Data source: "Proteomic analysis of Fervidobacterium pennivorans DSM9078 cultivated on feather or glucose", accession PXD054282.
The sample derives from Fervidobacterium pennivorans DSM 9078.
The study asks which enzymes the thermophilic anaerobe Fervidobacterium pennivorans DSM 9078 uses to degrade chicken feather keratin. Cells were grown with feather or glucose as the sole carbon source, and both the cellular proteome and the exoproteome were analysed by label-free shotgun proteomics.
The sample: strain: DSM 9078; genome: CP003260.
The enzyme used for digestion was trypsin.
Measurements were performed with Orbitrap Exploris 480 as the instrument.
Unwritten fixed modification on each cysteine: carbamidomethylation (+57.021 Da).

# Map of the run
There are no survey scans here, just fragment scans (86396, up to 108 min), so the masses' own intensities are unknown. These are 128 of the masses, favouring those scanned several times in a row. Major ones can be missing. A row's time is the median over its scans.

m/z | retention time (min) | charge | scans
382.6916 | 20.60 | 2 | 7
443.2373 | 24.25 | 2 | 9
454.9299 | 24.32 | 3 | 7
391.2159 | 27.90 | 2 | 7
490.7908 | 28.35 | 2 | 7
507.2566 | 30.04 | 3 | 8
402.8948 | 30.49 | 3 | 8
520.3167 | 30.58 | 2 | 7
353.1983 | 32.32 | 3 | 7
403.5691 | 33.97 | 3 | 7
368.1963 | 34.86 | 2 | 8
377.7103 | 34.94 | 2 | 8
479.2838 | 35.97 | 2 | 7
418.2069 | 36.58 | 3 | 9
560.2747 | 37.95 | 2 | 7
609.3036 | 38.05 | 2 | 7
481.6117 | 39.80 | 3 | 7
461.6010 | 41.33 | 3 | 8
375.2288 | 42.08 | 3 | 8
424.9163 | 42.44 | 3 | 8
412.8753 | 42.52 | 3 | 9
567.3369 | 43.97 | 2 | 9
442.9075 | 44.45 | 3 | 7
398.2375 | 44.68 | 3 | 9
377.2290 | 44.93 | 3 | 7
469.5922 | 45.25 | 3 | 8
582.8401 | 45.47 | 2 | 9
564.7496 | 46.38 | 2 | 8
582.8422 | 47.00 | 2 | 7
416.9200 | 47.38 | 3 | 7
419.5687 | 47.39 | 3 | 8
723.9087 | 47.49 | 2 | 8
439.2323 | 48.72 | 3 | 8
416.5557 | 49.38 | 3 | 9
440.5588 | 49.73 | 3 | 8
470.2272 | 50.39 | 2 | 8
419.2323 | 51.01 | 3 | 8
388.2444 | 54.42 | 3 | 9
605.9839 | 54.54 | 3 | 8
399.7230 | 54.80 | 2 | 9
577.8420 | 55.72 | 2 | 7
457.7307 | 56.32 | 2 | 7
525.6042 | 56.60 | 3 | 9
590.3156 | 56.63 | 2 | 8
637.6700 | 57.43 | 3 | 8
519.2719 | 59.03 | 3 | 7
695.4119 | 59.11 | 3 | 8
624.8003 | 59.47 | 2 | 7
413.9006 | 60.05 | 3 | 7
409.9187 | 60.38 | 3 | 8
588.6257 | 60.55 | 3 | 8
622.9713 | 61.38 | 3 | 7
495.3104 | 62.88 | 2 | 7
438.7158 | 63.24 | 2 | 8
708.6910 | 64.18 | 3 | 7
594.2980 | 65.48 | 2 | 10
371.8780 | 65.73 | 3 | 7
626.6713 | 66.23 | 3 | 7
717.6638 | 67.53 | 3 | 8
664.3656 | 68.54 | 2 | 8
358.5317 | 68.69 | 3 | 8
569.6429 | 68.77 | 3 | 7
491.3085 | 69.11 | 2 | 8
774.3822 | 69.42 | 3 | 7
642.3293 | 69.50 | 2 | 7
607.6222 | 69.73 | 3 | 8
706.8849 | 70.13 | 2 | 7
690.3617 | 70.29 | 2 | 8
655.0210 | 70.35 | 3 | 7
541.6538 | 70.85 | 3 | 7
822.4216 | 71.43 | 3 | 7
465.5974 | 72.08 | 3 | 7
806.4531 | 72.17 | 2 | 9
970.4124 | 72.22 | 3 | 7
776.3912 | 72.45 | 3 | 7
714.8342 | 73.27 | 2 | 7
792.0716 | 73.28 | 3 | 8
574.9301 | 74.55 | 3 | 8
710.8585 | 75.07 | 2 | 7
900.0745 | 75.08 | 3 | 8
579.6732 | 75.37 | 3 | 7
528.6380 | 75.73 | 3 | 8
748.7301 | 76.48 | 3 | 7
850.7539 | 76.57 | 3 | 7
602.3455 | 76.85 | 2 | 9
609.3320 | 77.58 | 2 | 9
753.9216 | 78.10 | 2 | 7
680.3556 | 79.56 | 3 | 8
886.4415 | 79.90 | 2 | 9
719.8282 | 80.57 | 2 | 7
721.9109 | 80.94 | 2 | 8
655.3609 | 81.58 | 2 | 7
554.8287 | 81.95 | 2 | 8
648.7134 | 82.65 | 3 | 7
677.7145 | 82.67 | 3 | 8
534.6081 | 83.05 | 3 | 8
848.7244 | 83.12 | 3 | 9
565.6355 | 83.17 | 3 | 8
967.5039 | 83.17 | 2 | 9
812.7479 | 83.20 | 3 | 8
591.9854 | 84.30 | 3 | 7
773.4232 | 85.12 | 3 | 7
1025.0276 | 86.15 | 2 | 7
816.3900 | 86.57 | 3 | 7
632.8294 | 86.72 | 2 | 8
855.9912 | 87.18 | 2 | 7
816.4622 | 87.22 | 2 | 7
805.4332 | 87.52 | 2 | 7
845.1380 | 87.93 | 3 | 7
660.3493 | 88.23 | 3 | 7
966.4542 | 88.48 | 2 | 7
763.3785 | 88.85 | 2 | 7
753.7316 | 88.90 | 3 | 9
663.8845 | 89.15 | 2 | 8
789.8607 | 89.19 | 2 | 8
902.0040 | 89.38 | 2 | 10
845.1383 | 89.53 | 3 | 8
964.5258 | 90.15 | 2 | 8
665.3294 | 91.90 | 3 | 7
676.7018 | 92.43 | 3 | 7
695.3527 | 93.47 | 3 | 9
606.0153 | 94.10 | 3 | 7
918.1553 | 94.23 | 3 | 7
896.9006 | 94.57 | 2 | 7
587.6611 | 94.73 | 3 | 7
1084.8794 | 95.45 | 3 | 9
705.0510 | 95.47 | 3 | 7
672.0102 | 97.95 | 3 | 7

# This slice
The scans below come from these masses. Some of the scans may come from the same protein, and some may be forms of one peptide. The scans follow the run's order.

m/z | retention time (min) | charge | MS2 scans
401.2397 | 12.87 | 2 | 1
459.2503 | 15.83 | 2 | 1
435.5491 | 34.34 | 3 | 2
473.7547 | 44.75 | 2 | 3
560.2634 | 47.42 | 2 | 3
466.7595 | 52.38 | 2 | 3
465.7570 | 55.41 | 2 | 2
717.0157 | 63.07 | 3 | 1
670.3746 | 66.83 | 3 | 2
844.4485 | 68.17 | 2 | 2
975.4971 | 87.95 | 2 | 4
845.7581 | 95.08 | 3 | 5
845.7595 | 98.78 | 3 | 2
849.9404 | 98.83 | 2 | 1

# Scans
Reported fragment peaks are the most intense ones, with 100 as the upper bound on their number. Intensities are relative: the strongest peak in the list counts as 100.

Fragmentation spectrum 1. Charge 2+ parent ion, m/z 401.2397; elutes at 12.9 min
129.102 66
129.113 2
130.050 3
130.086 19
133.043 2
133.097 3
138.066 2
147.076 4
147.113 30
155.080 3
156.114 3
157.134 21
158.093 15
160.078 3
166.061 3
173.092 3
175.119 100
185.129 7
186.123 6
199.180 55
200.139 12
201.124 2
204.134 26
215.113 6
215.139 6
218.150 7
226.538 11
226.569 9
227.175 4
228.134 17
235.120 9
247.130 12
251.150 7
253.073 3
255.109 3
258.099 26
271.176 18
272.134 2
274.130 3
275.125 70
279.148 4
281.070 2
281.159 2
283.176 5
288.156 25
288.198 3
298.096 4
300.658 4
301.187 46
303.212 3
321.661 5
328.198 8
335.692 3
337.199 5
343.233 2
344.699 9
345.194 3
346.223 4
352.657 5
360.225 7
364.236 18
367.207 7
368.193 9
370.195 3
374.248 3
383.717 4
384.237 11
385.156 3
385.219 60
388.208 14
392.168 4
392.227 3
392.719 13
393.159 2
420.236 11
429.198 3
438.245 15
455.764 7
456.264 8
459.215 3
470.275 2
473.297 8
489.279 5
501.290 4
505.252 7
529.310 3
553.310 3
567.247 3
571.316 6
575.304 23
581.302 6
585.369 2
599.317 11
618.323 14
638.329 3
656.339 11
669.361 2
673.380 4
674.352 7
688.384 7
Candidates:
1) LIHHPGK (prob. 99%)
Source protein: Oligopeptide/dipeptide ABC transporter, ATP-binding protein (Ferpe_1835, H9UEE3)
What each peak is:
y1-H2O 129.102
a2 199.180
y3 301.187
y1 147.113
y2 204.134
y5++ 288.156
y5 575.304
y1-NH3 130.086
b3 364.236
y4 438.245
internal-IHH 388.208
y4-H2O 420.236
y6++ 344.699
a4 473.297
y6 688.384
b4++ 251.150
y2-H2O 186.123
y3-H2O 283.176
b2 227.175
b4 501.290
b3-H2O 346.223
internal-HHPG 429.198

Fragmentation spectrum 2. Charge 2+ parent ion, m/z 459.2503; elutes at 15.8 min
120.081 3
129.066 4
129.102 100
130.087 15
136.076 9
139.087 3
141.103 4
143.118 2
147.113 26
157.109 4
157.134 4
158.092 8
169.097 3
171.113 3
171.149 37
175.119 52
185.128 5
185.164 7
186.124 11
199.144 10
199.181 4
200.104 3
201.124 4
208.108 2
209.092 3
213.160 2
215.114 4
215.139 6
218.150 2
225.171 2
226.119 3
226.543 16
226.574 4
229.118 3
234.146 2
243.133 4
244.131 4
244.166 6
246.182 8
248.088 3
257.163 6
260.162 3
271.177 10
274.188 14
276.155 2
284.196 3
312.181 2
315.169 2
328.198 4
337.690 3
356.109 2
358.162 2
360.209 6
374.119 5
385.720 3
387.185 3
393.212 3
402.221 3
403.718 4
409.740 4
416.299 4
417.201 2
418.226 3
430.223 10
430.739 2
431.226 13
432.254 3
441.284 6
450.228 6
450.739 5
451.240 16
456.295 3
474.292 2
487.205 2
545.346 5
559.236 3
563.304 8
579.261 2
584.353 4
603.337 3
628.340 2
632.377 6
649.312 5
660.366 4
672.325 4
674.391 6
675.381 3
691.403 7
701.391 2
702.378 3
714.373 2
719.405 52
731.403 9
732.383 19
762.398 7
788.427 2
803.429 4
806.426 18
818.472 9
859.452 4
Candidates:
1) GKEEDIVK (prob. 90%)
Source protein: Oligopeptide/dipeptide ABC transporter, ATP-binding protein (Ferpe_1835, H9UEE3)
What each peak is:
y1-H2O 129.102
y1 147.113
y6 732.383
y1-NH3 130.087
b2 186.124
y2 246.182
p-NH3++ 450.739
b6 672.325
b5 559.236
b2-NH3 169.097
y5 603.337
y4 474.292
y6-H2O 714.373
y7++ 430.739
b3 315.169
Looks chimeric with: VVSSELKR (2+), giving y1 175.119, b2 199.144, y3 416.299, y5 632.377, y6 719.405, y7 818.472

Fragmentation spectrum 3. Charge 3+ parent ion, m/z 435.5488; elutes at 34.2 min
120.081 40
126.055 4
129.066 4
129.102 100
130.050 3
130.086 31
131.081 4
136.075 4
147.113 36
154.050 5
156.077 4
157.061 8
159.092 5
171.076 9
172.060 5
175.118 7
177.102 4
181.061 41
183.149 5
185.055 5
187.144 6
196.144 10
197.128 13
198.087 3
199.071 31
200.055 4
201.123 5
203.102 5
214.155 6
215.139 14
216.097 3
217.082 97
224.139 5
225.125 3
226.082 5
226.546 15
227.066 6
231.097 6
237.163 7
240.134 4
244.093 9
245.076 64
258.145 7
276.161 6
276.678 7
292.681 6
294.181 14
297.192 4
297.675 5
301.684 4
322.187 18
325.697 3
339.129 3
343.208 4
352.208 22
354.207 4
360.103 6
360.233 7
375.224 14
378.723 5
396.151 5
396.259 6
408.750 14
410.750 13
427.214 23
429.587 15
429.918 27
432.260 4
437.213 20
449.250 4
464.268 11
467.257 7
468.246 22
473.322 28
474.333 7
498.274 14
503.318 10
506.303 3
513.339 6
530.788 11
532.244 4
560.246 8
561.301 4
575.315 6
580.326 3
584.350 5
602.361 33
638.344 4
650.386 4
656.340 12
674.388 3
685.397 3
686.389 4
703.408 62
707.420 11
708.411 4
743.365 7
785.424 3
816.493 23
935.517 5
Candidates:
1) DEDELTEIRGK (prob. 99%)
Source protein: Oligopeptide/dipeptide ABC transporter, ATP-binding protein (Ferpe_1835, H9UEE3)
What each peak is:
y1-H2O 129.102
a2 217.082
b2 245.076
y6 703.408
y1 147.113
y5 602.361
y1-NH3 130.086
y4 473.322
y7 816.493
y6++ 352.208
y7++ 408.750
y8-H2O++ 464.268
y9++ 530.788
y3 360.233
y4++ 237.163
b3 360.103
y5-H2O++ 292.681
b2-H2O 227.066
y5-H2O 584.350
y3-NH3 343.208
y5++ 301.684
y6-H2O 685.397

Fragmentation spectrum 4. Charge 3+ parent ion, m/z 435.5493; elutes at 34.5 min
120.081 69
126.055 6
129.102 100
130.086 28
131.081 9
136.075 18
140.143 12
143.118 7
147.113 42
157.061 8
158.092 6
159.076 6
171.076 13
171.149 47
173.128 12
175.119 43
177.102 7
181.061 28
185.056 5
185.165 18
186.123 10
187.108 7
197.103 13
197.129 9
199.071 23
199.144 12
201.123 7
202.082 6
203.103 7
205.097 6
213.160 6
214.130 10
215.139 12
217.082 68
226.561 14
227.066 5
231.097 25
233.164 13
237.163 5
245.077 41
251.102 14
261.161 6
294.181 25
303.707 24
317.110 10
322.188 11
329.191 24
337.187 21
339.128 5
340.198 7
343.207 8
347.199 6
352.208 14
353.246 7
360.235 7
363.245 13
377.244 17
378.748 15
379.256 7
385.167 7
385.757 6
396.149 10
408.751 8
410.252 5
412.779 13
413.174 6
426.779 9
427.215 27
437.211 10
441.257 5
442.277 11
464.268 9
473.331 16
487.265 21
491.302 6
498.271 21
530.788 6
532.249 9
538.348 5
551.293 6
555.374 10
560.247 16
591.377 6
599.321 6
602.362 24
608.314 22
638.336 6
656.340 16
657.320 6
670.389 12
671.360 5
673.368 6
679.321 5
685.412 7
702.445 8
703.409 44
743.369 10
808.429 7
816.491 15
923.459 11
The same precursor as scan 3 and at about the same time. Recurring here: scan 3's y3, y4++, y5, y6, y6++, y7, y7++ and y9++.
Candidates:
1) DEDELTEIRGK (prob. 99%)
Source protein: Oligopeptide/dipeptide ABC transporter, ATP-binding protein (Ferpe_1835, H9UEE3)
What each peak is:
y1-H2O 129.102
a2 217.082
y6 703.409
y1 147.113
b2 245.077
y1-NH3 130.086
y5 602.362
y7 816.491
y6++ 352.208
y2-H2O 186.123
y8-H2O++ 464.268
y7++ 408.751
y3-NH3 343.207
y2-NH3 187.108
y3 360.235
y9++ 530.788
y4++ 237.163
b2-H2O 227.066

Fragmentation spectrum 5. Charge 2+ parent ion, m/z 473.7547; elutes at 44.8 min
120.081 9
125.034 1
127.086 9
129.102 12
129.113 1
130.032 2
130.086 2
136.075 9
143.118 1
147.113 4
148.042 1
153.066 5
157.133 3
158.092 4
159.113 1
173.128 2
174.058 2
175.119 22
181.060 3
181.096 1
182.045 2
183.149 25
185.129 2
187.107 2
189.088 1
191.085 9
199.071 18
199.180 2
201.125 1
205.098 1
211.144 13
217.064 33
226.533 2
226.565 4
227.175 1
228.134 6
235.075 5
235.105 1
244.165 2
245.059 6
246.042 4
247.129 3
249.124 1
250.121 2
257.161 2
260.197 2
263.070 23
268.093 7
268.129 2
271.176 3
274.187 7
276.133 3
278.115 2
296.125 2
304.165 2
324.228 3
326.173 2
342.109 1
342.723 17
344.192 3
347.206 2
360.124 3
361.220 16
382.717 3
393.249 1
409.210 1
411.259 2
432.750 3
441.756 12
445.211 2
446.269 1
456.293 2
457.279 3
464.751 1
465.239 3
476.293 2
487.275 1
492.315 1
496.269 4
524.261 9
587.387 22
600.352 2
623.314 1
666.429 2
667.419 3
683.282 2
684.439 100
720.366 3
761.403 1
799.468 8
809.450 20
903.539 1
Candidates:
1) M[Oxidation]DPILSVR (prob. 99%)
Source protein: Oligopeptide/dipeptide ABC transporter, ATP-binding protein (Ferpe_1835, H9UEE3)
What each peak is:
y6 684.439
internal-PI-CO 183.149
b2 263.070
y1 175.119
y5 587.387
b2-CH4SO 199.071
y6++ 342.723
y3 361.220
internal-PI 211.144
p-CH4SO++ 441.756
y7 799.468
y2 274.187
b2-H2O 245.059
a2 235.075
y1-NH3 158.092
y6-NH3 667.419
y4-NH3 457.279
b3 360.124
p-NH3++ 465.239
internal-PIL 324.228
y3-NH3 344.192
y4-H2O 456.293
y2-NH3 257.161
y6-H2O 666.429
b3-CH4SO 296.125
internal-DPI 326.173
internal-PILS 411.259
internal-SV 187.107
internal-IL-CO 199.180
internal-LS-CO 173.128
internal-LS 201.125
b3-H2O 342.109
b4-CH4SO 409.210
p-H2O++ 464.751
imm(R) 129.113
internal-IL 227.175
internal-SV-CO 159.113

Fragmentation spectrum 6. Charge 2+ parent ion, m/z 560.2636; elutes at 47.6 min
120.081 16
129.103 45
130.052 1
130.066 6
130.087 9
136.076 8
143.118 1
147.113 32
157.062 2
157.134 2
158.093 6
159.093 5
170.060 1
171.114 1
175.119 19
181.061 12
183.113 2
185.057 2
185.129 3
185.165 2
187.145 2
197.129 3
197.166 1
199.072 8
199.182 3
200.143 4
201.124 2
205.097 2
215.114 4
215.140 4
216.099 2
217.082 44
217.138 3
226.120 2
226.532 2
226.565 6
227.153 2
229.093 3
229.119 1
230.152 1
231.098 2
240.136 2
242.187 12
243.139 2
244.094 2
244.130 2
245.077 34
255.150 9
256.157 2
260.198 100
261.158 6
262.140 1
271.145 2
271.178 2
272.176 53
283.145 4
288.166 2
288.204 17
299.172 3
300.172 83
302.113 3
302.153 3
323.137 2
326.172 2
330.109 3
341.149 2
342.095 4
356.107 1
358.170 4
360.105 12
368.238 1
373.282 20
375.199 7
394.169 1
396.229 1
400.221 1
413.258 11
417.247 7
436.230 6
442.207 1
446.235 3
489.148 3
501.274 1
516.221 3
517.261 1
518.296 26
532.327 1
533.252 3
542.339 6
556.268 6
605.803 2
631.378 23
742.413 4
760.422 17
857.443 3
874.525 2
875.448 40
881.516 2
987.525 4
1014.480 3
Compared with scan 3, this peptide measures about 185.11 Da lighter. Recurring here: scan 3's b2 and b3. Shifted by that mass: that scan's y3 to 175.119 (y1 here), y4 to 288.204 (y2 here), y5 to 417.247 (y3 here), y6 to 518.296 (y4 here), y7 to 631.378 (y5 here).
Candidates:
1) DEDELTEIR (prob. 99%)
Source protein: Oligopeptide/dipeptide ABC transporter, ATP-binding protein (Ferpe_1835, H9UEE3)
What each peak is:
a2 217.082
y7 875.448
b2 245.077
y4 518.296
y5 631.378
y1 175.119
y6 760.422
y2 288.204
b3 360.105
y3 417.247
y1-NH3 158.093
b3-H2O 342.095
y6-H2O 742.413
b4 489.148
y7-H2O 857.443
y2-NH3 271.178
y3-NH3 400.221
y4-NH3 501.274

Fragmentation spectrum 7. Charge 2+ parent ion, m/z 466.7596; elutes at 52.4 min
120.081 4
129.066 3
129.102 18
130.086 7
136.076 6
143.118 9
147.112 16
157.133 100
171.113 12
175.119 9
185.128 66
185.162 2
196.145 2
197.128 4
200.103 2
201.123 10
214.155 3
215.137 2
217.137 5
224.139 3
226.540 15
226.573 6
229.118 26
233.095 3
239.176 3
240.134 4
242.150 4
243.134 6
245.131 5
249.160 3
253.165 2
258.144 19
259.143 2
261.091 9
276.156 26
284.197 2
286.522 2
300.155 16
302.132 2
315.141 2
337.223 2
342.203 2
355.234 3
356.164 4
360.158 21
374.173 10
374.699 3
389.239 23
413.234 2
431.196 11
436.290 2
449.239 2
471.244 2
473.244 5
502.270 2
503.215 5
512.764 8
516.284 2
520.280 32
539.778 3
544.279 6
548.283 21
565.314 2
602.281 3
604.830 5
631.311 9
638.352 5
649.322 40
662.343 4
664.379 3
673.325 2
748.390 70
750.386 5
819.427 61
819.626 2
Candidates:
1) LAVEMLEK (prob. 99%)
Source protein: Oligopeptide/dipeptide ABC transporter, ATP-binding protein (Ferpe_1835, H9UEE3)
What each peak is:
a2 157.133
y6 748.390
b2 185.128
y7 819.427
y5 649.322
y4 520.280
y2 276.156
internal-VE 229.118
y3 389.239
internal-VEM 360.158
y2-H2O 258.144
y1-H2O 129.102
y1 147.112
internal-AVE 300.155
internal-AV 171.113
internal-AVEM 431.196
internal-EML 374.173
internal-VE-CO 201.123
y5-H2O 631.311
internal-EM 261.091
internal-AV-CO 143.118
y1-NH3 130.086
internal-LE 243.134
b5 544.279
internal-ML-CO 217.137
internal-ML 245.131
internal-VEML 473.244
internal-EMLE 503.215
internal-EML-H2O 356.164
internal-EM-CO 233.095
y6++ 374.699
b3 284.197
internal-LE-CO 215.137
y4-H2O 502.270
a5 516.284

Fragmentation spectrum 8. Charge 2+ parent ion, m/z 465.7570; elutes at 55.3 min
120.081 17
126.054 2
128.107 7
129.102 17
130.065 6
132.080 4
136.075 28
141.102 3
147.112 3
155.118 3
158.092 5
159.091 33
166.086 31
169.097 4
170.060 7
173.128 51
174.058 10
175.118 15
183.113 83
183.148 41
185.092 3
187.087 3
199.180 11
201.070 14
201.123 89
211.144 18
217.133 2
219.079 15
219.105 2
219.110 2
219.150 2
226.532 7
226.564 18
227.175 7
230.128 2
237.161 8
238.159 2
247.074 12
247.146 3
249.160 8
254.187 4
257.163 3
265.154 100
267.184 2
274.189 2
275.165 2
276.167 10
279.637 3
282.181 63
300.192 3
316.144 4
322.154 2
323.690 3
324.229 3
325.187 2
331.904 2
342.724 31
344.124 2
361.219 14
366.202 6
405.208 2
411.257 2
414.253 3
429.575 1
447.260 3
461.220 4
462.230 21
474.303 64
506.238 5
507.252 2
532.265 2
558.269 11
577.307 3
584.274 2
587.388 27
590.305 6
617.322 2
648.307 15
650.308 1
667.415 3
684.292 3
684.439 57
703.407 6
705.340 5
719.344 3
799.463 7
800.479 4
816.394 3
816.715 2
Compared with scan 5, this peptide measures about 16.00 Da lighter. Shared peaks include scan 5's y1, y2, y3, y5, y6, y6++ and y7. Shifted by that mass: scan 5's b2 to 247.074, b3 to 344.124.
Candidates:
1) MDPILSVR (prob. 99%)
Source protein: Oligopeptide/dipeptide ABC transporter, ATP-binding protein (Ferpe_1835, H9UEE3)
What each peak is:
y4 474.303
internal-LSV-H2O 282.181
y6 684.439
y6++ 342.724
y5 587.388
a2 219.079
y1 175.118
y3 361.219
b2 247.074
y7 799.463
y1-NH3 158.092
internal-LSV 300.192
y6-NH3 667.415
y2-NH3 257.163
internal-PIL 324.229
internal-PILS 411.257
b3 344.124
y2 274.189
Looks chimeric with: VKWYPAWGETR (3+), giving y2 276.167, y3 405.208, b3 414.253, y4 462.230, y5 648.307, y6 719.344, y7 816.394

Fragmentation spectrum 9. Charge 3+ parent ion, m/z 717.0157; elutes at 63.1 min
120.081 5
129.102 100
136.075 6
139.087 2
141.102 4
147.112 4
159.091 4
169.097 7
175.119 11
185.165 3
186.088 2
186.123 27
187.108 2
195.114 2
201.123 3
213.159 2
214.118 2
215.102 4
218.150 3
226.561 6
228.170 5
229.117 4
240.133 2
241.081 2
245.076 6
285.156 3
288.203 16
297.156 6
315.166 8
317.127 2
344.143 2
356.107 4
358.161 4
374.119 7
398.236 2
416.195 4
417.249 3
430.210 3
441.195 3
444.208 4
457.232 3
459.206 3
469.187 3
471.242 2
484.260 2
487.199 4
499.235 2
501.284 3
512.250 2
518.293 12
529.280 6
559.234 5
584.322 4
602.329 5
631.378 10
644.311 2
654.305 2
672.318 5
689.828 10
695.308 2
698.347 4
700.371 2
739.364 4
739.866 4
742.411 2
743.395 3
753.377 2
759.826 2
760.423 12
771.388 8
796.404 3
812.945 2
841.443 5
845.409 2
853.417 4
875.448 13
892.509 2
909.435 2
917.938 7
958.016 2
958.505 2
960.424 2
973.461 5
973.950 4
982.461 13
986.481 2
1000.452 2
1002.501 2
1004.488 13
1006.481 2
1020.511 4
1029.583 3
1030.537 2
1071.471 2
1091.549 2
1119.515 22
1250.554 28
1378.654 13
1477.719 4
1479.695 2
Compared with scan 6, this peptide measures about 1029.51 Da heavier. The peaks in common include scan 6's y1, y2, y3, y4, y5, y6 and y7.
Candidates:
1) GKEEDIVKMDEDELTEIR (prob. 99%)
Source protein: Oligopeptide/dipeptide ABC transporter, ATP-binding protein (Ferpe_1835, H9UEE3)
What each peak is:
y10 1250.554
b2 186.123
y9 1119.515
y2 288.203
y7 875.448
y11 1378.654
y8 1004.488
y16++ 982.461
y6 760.423
y4 518.293
y1 175.119
y11++ 689.828
y5 631.378
b3 315.166
b7 771.388
internal-EED 374.119
b2-NH3 169.097
y15++ 917.938
internal-ED 245.076
b3-H2O 297.156
b6 672.318
internal-VK 228.170
b5 559.234
y16-H2O++ 973.461
y12 1477.719
y16-NH3++ 973.950
internal-EED-H2O 356.107
y12++ isotope 739.866
internal-EDI 358.161
internal-EEDI 487.199
y12++ 739.364
b4 444.208
internal-DI 229.117
y14++ 853.417
internal-DI-CO 201.123
internal-IV-CO 185.165
internal-DELT 459.206
y3 417.249
y6-NH3 743.395
internal-EDIV 457.232
y8-H2O 986.481
y15-NH3++ 909.435
internal-IV 213.159
y6-H2O 742.411
b7-H2O 753.377
b12++ 695.308
b6-H2O 654.305

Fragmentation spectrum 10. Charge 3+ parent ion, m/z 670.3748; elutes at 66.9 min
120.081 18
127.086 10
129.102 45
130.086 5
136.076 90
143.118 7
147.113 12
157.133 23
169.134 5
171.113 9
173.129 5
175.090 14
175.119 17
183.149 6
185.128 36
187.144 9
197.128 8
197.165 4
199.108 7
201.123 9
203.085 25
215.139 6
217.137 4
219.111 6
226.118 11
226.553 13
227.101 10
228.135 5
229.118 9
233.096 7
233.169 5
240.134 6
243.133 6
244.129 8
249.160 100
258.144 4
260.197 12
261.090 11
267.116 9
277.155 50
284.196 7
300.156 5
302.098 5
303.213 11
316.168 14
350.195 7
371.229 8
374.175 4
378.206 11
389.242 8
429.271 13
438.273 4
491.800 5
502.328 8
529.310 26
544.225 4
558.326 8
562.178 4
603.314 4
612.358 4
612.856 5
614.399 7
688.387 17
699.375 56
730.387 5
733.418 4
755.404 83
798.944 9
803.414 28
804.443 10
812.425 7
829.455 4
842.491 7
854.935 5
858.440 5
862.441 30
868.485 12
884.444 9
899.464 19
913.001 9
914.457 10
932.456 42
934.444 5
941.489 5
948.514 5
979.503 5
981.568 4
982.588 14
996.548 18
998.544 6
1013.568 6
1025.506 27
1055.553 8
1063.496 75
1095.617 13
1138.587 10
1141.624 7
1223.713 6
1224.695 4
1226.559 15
Against scan 7, this peptide measures about 1076.60 Da heavier. Recurring here: that scan's b2 and b3. Shifted by that mass, divided by the ion's charge: that scan's y1 to 1223.713 (y10 here), y6++ to 913.001 (y15++ here).
Candidates:
1) LAVEMLEKVQIPEPEKR (prob. 99%)
Source protein: Oligopeptide/dipeptide ABC transporter, ATP-binding protein (Ferpe_1835, H9UEE3)
What each peak is:
y6 755.404
b2 185.128
y4 529.310
a2 157.133
y8 996.548
y1 175.119
y9 1095.617
y7 868.485
y6++ 378.206
y2 303.213
y13++ 798.944
y15++ 913.001
internal-LEK 371.229
b3 284.196
b10 1141.624
y10 1223.713
b9 1013.568
internal-AVE 300.156
y10++ isotope 612.856
y16++ 948.514
y10++ 612.358
internal-VQIP 438.273
y12++ 733.418
internal-EML 374.175
Looks chimeric with: LYMEDGEIELK (2+), giving y1 147.113, y2 260.197, b2 277.155, y3 389.242, y6 688.387, y7 803.414, y8 932.456, y9 1063.496, y10 1226.559

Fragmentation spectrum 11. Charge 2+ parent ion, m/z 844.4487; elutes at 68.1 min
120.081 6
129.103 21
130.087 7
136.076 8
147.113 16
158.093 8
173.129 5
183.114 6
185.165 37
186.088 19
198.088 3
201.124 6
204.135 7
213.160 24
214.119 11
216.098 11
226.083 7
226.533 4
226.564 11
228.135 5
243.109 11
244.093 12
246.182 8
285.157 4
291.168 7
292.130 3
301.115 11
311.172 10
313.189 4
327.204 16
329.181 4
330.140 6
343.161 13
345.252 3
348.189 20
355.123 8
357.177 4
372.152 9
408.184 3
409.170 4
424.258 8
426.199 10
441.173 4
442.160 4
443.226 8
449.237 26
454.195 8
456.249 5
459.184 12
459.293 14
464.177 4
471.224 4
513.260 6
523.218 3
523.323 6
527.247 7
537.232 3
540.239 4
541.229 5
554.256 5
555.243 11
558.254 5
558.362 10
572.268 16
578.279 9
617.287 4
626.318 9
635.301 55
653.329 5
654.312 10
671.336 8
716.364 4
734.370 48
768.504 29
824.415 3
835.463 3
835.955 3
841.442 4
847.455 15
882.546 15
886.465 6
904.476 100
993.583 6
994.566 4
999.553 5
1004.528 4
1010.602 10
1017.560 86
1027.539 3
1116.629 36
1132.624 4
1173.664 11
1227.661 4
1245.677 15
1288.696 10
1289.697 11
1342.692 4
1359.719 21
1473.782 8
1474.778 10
Candidates:
1) LSQNEVLGIVGETGSGK (prob. 99%)
Source protein: Oligopeptide/dipeptide ABC transporter, ATP-binding protein (Ferpe_1835, H9UEE3)
What each peak is:
y10 904.476
y11 1017.560
y7 635.301
y8 734.370
internal-VL-CO 185.165
y12 1116.629
y5 449.237
internal-VL 213.160
y1-H2O 129.103
y14 1359.719
y4 348.189
y1 147.113
internal-GIVG 327.204
b5 572.268
y13 1245.677
y9 847.455
internal-NEV 343.161
internal-SQNE 459.184
internal-NE 244.093
internal-QN 243.109
b5-NH3 555.243
internal-SQ 216.098
b6-NH3 654.312
b4-NH3 426.199
b3-H2O 311.172
y6 578.279
internal-QNE 372.152
b4 443.226
b6 671.336
y1-NH3 130.087
y2 204.135
internal-NE-H2O 226.083
y3 291.168
b2 201.124
y10-H2O 886.465
internal-SQN 330.140
b2-H2O 183.114
b6-H2O 653.329
internal-NEVL 456.249
y11-H2O 999.553
a2 173.129
b5-H2O 554.256
b3 329.181
y13-H2O 1227.661
b8 841.442
y8-H2O 716.364
internal-QNEV 471.224
y14-NH3 1342.692
y7-H2O 617.287
b8-NH3 824.415
internal-SQ-H2O 198.088

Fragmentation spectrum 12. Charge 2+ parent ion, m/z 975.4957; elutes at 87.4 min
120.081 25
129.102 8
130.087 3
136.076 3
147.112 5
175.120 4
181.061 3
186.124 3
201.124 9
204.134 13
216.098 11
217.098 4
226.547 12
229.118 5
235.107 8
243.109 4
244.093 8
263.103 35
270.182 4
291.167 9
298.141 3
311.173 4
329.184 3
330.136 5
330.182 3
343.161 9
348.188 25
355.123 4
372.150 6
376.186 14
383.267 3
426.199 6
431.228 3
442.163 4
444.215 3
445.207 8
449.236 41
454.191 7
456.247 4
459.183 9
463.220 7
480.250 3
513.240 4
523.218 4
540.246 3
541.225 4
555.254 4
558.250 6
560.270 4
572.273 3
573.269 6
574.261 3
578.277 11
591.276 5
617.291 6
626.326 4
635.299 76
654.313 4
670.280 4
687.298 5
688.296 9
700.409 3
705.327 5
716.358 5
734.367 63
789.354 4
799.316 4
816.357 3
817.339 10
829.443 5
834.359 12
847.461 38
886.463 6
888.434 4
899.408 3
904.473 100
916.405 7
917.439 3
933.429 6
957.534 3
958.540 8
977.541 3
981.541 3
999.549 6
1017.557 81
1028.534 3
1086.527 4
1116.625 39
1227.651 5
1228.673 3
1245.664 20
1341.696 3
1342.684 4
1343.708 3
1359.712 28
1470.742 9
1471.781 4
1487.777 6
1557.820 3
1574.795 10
Relative to scan 11, the neutral mass is about 262.09 Da heavier. Recurring here: that scan's y6, y7, y8, y10, y11, y12, y13 and y14. Shifted by that mass: that scan's b2 to 463.220 (b4 here), b3 to 591.276 (b5 here), b4 to 705.327 (b6 here), b5 to 834.359 (b7 here), b6 to 933.429 (b8 here).
Candidates:
1) FDLSQNEVLGIVGETGSGK (prob. 99%)
Source protein: Oligopeptide/dipeptide ABC transporter, ATP-binding protein (Ferpe_1835, H9UEE3)
What each peak is:
y10 904.473
y11 1017.557
y7 635.299
y8 734.367
y5 449.236
y12 1116.625
b2 263.103
y14 1359.712
y4 348.188
imm(F) 120.081
y13 1245.664
b3 376.186
y2 204.134
b7 834.359
internal-SQ 216.098
y6 578.277
b7-NH3 817.339
y16 1574.795
y3 291.167
internal-SQNE 459.183
internal-NEV 343.161
b6-NH3 688.296
y15-NH3 1470.742
internal-LS 201.124
b4-H2O 445.207
a2 235.107
y1-H2O 129.102
internal-NE 244.093
b8-NH3 916.405
b4 463.220
y7-H2O 617.291
y10-H2O 886.463
b5-H2O 573.269
y11-H2O 999.549
internal-QNE 372.150
y15 1487.777
b8 933.429
y1 147.112
internal-DL 229.118
y13-H2O 1227.651
y9-H2O 829.443
b6 705.327
b5 591.276
y8-H2O 716.358
y14-NH3 1342.684
internal-NEVL 456.247
internal-QN 243.109
internal-VLG 270.182
internal-LSQ-H2O 311.173
y6-H2O 560.270
internal-VLGI 383.267
y2-H2O 186.124
b7-H2O 816.357
y1-NH3 130.087
y14-H2O 1341.696
y5-H2O 431.228
internal-LSQ 329.184

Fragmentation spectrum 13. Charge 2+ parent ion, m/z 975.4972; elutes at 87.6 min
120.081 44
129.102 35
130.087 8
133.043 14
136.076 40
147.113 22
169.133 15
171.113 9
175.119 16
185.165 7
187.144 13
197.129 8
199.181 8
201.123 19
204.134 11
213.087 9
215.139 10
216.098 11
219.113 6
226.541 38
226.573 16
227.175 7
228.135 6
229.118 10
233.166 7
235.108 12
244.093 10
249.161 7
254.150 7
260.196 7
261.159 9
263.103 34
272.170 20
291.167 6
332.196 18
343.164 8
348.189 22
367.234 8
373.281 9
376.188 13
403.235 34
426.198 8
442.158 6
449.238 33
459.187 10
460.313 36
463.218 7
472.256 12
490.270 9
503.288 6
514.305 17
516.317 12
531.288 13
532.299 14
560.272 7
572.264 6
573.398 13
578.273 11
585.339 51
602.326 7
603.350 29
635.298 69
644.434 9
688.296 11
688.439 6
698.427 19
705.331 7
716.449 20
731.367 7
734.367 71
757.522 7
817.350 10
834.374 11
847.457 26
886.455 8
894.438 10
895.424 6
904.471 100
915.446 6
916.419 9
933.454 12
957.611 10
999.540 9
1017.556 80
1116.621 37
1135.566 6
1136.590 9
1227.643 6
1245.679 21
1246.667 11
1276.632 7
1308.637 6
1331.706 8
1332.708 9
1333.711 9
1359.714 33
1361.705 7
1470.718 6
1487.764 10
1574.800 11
Same precursor as scan 12 and at about the same time. Recurring here: scan 12's y8, y10, y11, y12, y13, y14, y15 and y16.
Candidates:
1) FDLSQNEVLGIVGETGSGK (prob. 99%)
Source protein: Oligopeptide/dipeptide ABC transporter, ATP-binding protein (Ferpe_1835, H9UEE3)
What each peak is:
y10 904.471
y11 1017.556
y8 734.367
y7 635.298
imm(F) 120.081
y12 1116.621
y1-H2O 129.102
b2 263.103
y14 1359.714
y5 449.238
y9 847.457
y1 147.113
y4 348.189
y13 1245.679
internal-LS 201.123
b3 376.188
a2 235.108
y2 204.134
b7 834.374
internal-SQ 216.098
y6 578.273
y16 1574.800
b6-NH3 688.296
internal-SQNE 459.187
internal-DL 229.118
internal-NE 244.093
y15 1487.764
y11-H2O 999.540
internal-LG 171.113
y1-NH3 130.087
internal-NEV 343.164
y10-H2O 886.455
y6-H2O 560.272
b6 705.331
b4 463.218
y3 291.167
y13-H2O 1227.643

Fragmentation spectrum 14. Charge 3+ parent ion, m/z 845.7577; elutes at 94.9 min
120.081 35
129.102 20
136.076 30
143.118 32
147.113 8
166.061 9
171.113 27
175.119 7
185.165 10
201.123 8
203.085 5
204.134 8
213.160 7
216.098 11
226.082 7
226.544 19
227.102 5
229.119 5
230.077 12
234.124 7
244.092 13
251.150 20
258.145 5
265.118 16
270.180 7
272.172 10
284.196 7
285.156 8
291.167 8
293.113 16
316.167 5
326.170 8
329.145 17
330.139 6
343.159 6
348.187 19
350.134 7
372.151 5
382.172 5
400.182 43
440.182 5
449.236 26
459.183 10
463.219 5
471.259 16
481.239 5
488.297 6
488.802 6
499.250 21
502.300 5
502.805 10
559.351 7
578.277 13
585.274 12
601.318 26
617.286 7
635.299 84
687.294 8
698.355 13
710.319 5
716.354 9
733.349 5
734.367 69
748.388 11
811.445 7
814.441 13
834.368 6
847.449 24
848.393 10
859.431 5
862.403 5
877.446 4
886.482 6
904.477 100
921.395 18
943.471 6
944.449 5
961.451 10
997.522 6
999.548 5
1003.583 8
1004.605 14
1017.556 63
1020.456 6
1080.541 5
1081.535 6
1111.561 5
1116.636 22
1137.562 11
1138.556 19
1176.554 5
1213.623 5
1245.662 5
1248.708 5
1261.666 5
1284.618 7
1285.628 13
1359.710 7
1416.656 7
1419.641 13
Against scan 13, the neutral mass is about 585.27 Da heavier. Recurring here: scan 13's y6, y7, y8, y9, y10, y11, y13 and y14. Shifted by that mass: that scan's b7 to 1419.641 (b13 here).
Candidates:
1) AVNDVSFDLSQNEVLGIVGETGSGK (prob. 99%)
Source protein: Oligopeptide/dipeptide ABC transporter, ATP-binding protein (Ferpe_1835, H9UEE3)
What each peak is:
y10 904.477
y7 635.299
y8 734.367
y11 1017.556
b4 400.182
imm(F) 120.081
a2 143.118
b2 171.113
y5 449.236
y9 847.449
b5 499.250
y1-H2O 129.102
y4 348.187
internal-VND 329.145
a5 471.259
b13 1419.641
internal-NE 244.092
y6 578.277
internal-ND 230.077
internal-SQ 216.098
internal-VL-CO 185.165
internal-SQNE 459.183
y8-H2O 716.354
y2 204.134
b3 285.156
internal-LS 201.123
y1 147.113
y3 291.167
internal-SFD 350.134
internal-NE-H2O 226.082
y14 1359.710
y7-H2O 617.286
internal-VL 213.160
internal-LGI 284.196
internal-VLG 270.180
internal-SQN 330.139
internal-NEV 343.159
internal-DL 229.119
y11-H2O 999.548
b4-H2O 382.172
b11 1176.554
internal-SFDL 463.219
b7 733.349
b5-H2O 481.239
internal-QNE 372.151
y13 1245.662
Looks chimeric with: IHSLKPDLVIMFGGFQFPEVEK (3+), giving b2 251.150, y5 601.318, y6 748.388, y9 1080.541, y10 1137.562, y11 1284.618

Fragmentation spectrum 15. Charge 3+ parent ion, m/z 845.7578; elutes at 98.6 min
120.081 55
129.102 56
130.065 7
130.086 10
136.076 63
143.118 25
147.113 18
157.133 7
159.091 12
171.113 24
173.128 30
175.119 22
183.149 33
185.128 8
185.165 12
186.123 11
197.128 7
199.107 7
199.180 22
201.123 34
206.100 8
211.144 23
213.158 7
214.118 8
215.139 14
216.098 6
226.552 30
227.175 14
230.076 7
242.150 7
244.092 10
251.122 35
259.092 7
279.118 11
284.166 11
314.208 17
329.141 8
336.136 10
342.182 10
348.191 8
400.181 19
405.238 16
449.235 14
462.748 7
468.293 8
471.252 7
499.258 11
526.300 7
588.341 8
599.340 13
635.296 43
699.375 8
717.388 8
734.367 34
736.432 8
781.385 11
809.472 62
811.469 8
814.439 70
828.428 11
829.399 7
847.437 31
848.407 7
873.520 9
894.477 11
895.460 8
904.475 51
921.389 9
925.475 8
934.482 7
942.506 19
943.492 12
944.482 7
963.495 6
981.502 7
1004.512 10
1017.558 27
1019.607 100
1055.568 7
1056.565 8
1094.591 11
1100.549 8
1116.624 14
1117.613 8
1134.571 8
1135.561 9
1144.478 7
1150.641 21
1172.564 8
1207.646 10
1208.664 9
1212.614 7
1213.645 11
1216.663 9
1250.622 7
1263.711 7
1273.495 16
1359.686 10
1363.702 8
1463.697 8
The same precursor as scan 14, but 4 min later. Recurring here: scan 14's y4, y5, y7, y8, y9, y10, y11 and y14.
Candidates:
1) AVNDVSFDLSQNEVLGIVGETGSGK (prob. 99%)
Source protein: Oligopeptide/dipeptide ABC transporter, ATP-binding protein (Ferpe_1835, H9UEE3)
What each peak is:
y1-H2O 129.102
imm(F) 120.081
y10 904.475
y7 635.296
y8 734.367
y9 847.437
y11 1017.558
a2 143.118
b2 171.113
b4 400.181
y1 147.113
y5 449.235
y12 1116.624
b5 499.258
y2-H2O 186.123
y14 1359.686
y1-NH3 130.086
y4 348.191
a5 471.252

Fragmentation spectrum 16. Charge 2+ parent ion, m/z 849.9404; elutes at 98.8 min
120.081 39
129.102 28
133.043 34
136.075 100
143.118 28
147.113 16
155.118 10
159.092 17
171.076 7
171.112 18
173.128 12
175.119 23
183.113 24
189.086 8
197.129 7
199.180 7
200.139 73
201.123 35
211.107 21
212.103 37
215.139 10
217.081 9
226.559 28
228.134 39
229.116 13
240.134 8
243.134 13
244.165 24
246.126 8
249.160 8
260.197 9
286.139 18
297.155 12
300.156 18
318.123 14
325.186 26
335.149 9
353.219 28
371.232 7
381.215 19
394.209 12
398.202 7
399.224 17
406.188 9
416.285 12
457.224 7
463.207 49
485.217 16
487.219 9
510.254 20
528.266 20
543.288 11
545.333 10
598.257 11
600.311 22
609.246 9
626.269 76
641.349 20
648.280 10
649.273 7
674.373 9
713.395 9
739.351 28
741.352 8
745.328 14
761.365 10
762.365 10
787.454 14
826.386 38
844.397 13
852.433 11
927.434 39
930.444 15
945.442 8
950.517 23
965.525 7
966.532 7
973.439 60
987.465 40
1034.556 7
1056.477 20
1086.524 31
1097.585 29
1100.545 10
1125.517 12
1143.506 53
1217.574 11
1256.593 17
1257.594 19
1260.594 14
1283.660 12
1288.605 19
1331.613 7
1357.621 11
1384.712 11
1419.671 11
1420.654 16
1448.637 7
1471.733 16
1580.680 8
Candidates:
1) NLSTWFYLEEGVLK (prob. 99%)
Source protein: Oligopeptide/dipeptide ABC transporter, ATP-binding protein (Ferpe_1835, H9UEE3)
What each peak is:
imm(Y) 136.075
a2 200.139
imm(F) 120.081
b2 228.134
y9 1097.585
y1-H2O 129.102
y8 950.517
b2-NH3 211.107
internal-EGV 286.139
imm(W) 159.092
internal-EGVL 399.224
y1 147.113
y12 1471.733
y7 787.454
y4 416.285
y10 1283.660
b3-H2O 297.155
y11 1384.712
y5 545.333
y2 260.197
y6 674.373
b4-H2O 398.202

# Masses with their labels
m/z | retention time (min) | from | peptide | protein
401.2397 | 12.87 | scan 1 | LIHHPGK | Oligopeptide/dipeptide ABC transporter, ATP-binding protein (H9UEE3)
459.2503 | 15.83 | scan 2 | GKEEDIVK | Oligopeptide/dipeptide ABC transporter, ATP-binding protein (H9UEE3)
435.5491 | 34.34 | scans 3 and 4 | DEDELTEIRGK | Oligopeptide/dipeptide ABC transporter, ATP-binding protein (H9UEE3)
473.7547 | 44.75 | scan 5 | M[Oxidation]DPILSVR | Oligopeptide/dipeptide ABC transporter, ATP-binding protein (H9UEE3)
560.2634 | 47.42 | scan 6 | DEDELTEIR | Oligopeptide/dipeptide ABC transporter, ATP-binding protein (H9UEE3)
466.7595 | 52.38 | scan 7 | LAVEMLEK | Oligopeptide/dipeptide ABC transporter, ATP-binding protein (H9UEE3)
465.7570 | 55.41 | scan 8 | MDPILSVR | Oligopeptide/dipeptide ABC transporter, ATP-binding protein (H9UEE3)
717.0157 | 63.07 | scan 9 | GKEEDIVKMDEDELTEIR | Oligopeptide/dipeptide ABC transporter, ATP-binding protein (H9UEE3)
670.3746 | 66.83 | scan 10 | LAVEMLEKVQIPEPEKR | Oligopeptide/dipeptide ABC transporter, ATP-binding protein (H9UEE3)
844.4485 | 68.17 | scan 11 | LSQNEVLGIVGETGSGK | Oligopeptide/dipeptide ABC transporter, ATP-binding protein (H9UEE3)
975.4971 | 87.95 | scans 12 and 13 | FDLSQNEVLGIVGETGSGK | Oligopeptide/dipeptide ABC transporter, ATP-binding protein (H9UEE3)
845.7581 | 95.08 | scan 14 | AVNDVSFDLSQNEVLGIVGETGSGK | Oligopeptide/dipeptide ABC transporter, ATP-binding protein (H9UEE3)
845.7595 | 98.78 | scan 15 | AVNDVSFDLSQNEVLGIVGETGSGK | Oligopeptide/dipeptide ABC transporter, ATP-binding protein (H9UEE3)
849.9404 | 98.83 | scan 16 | NLSTWFYLEEGVLK | Oligopeptide/dipeptide ABC transporter, ATP-binding protein (H9UEE3)

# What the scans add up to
- Scans 1, 2, 3, 4, 5, 6, 7, 8, 9, 10, 11, 12, 13, 14, 15 and 16: 12 peptides of Oligopeptide/dipeptide ABC transporter, ATP-binding protein (Ferpe_1835, H9UEE3). These scans cover residues 1-47, 57-63, 75-94 and 135-151 of its 333 residues.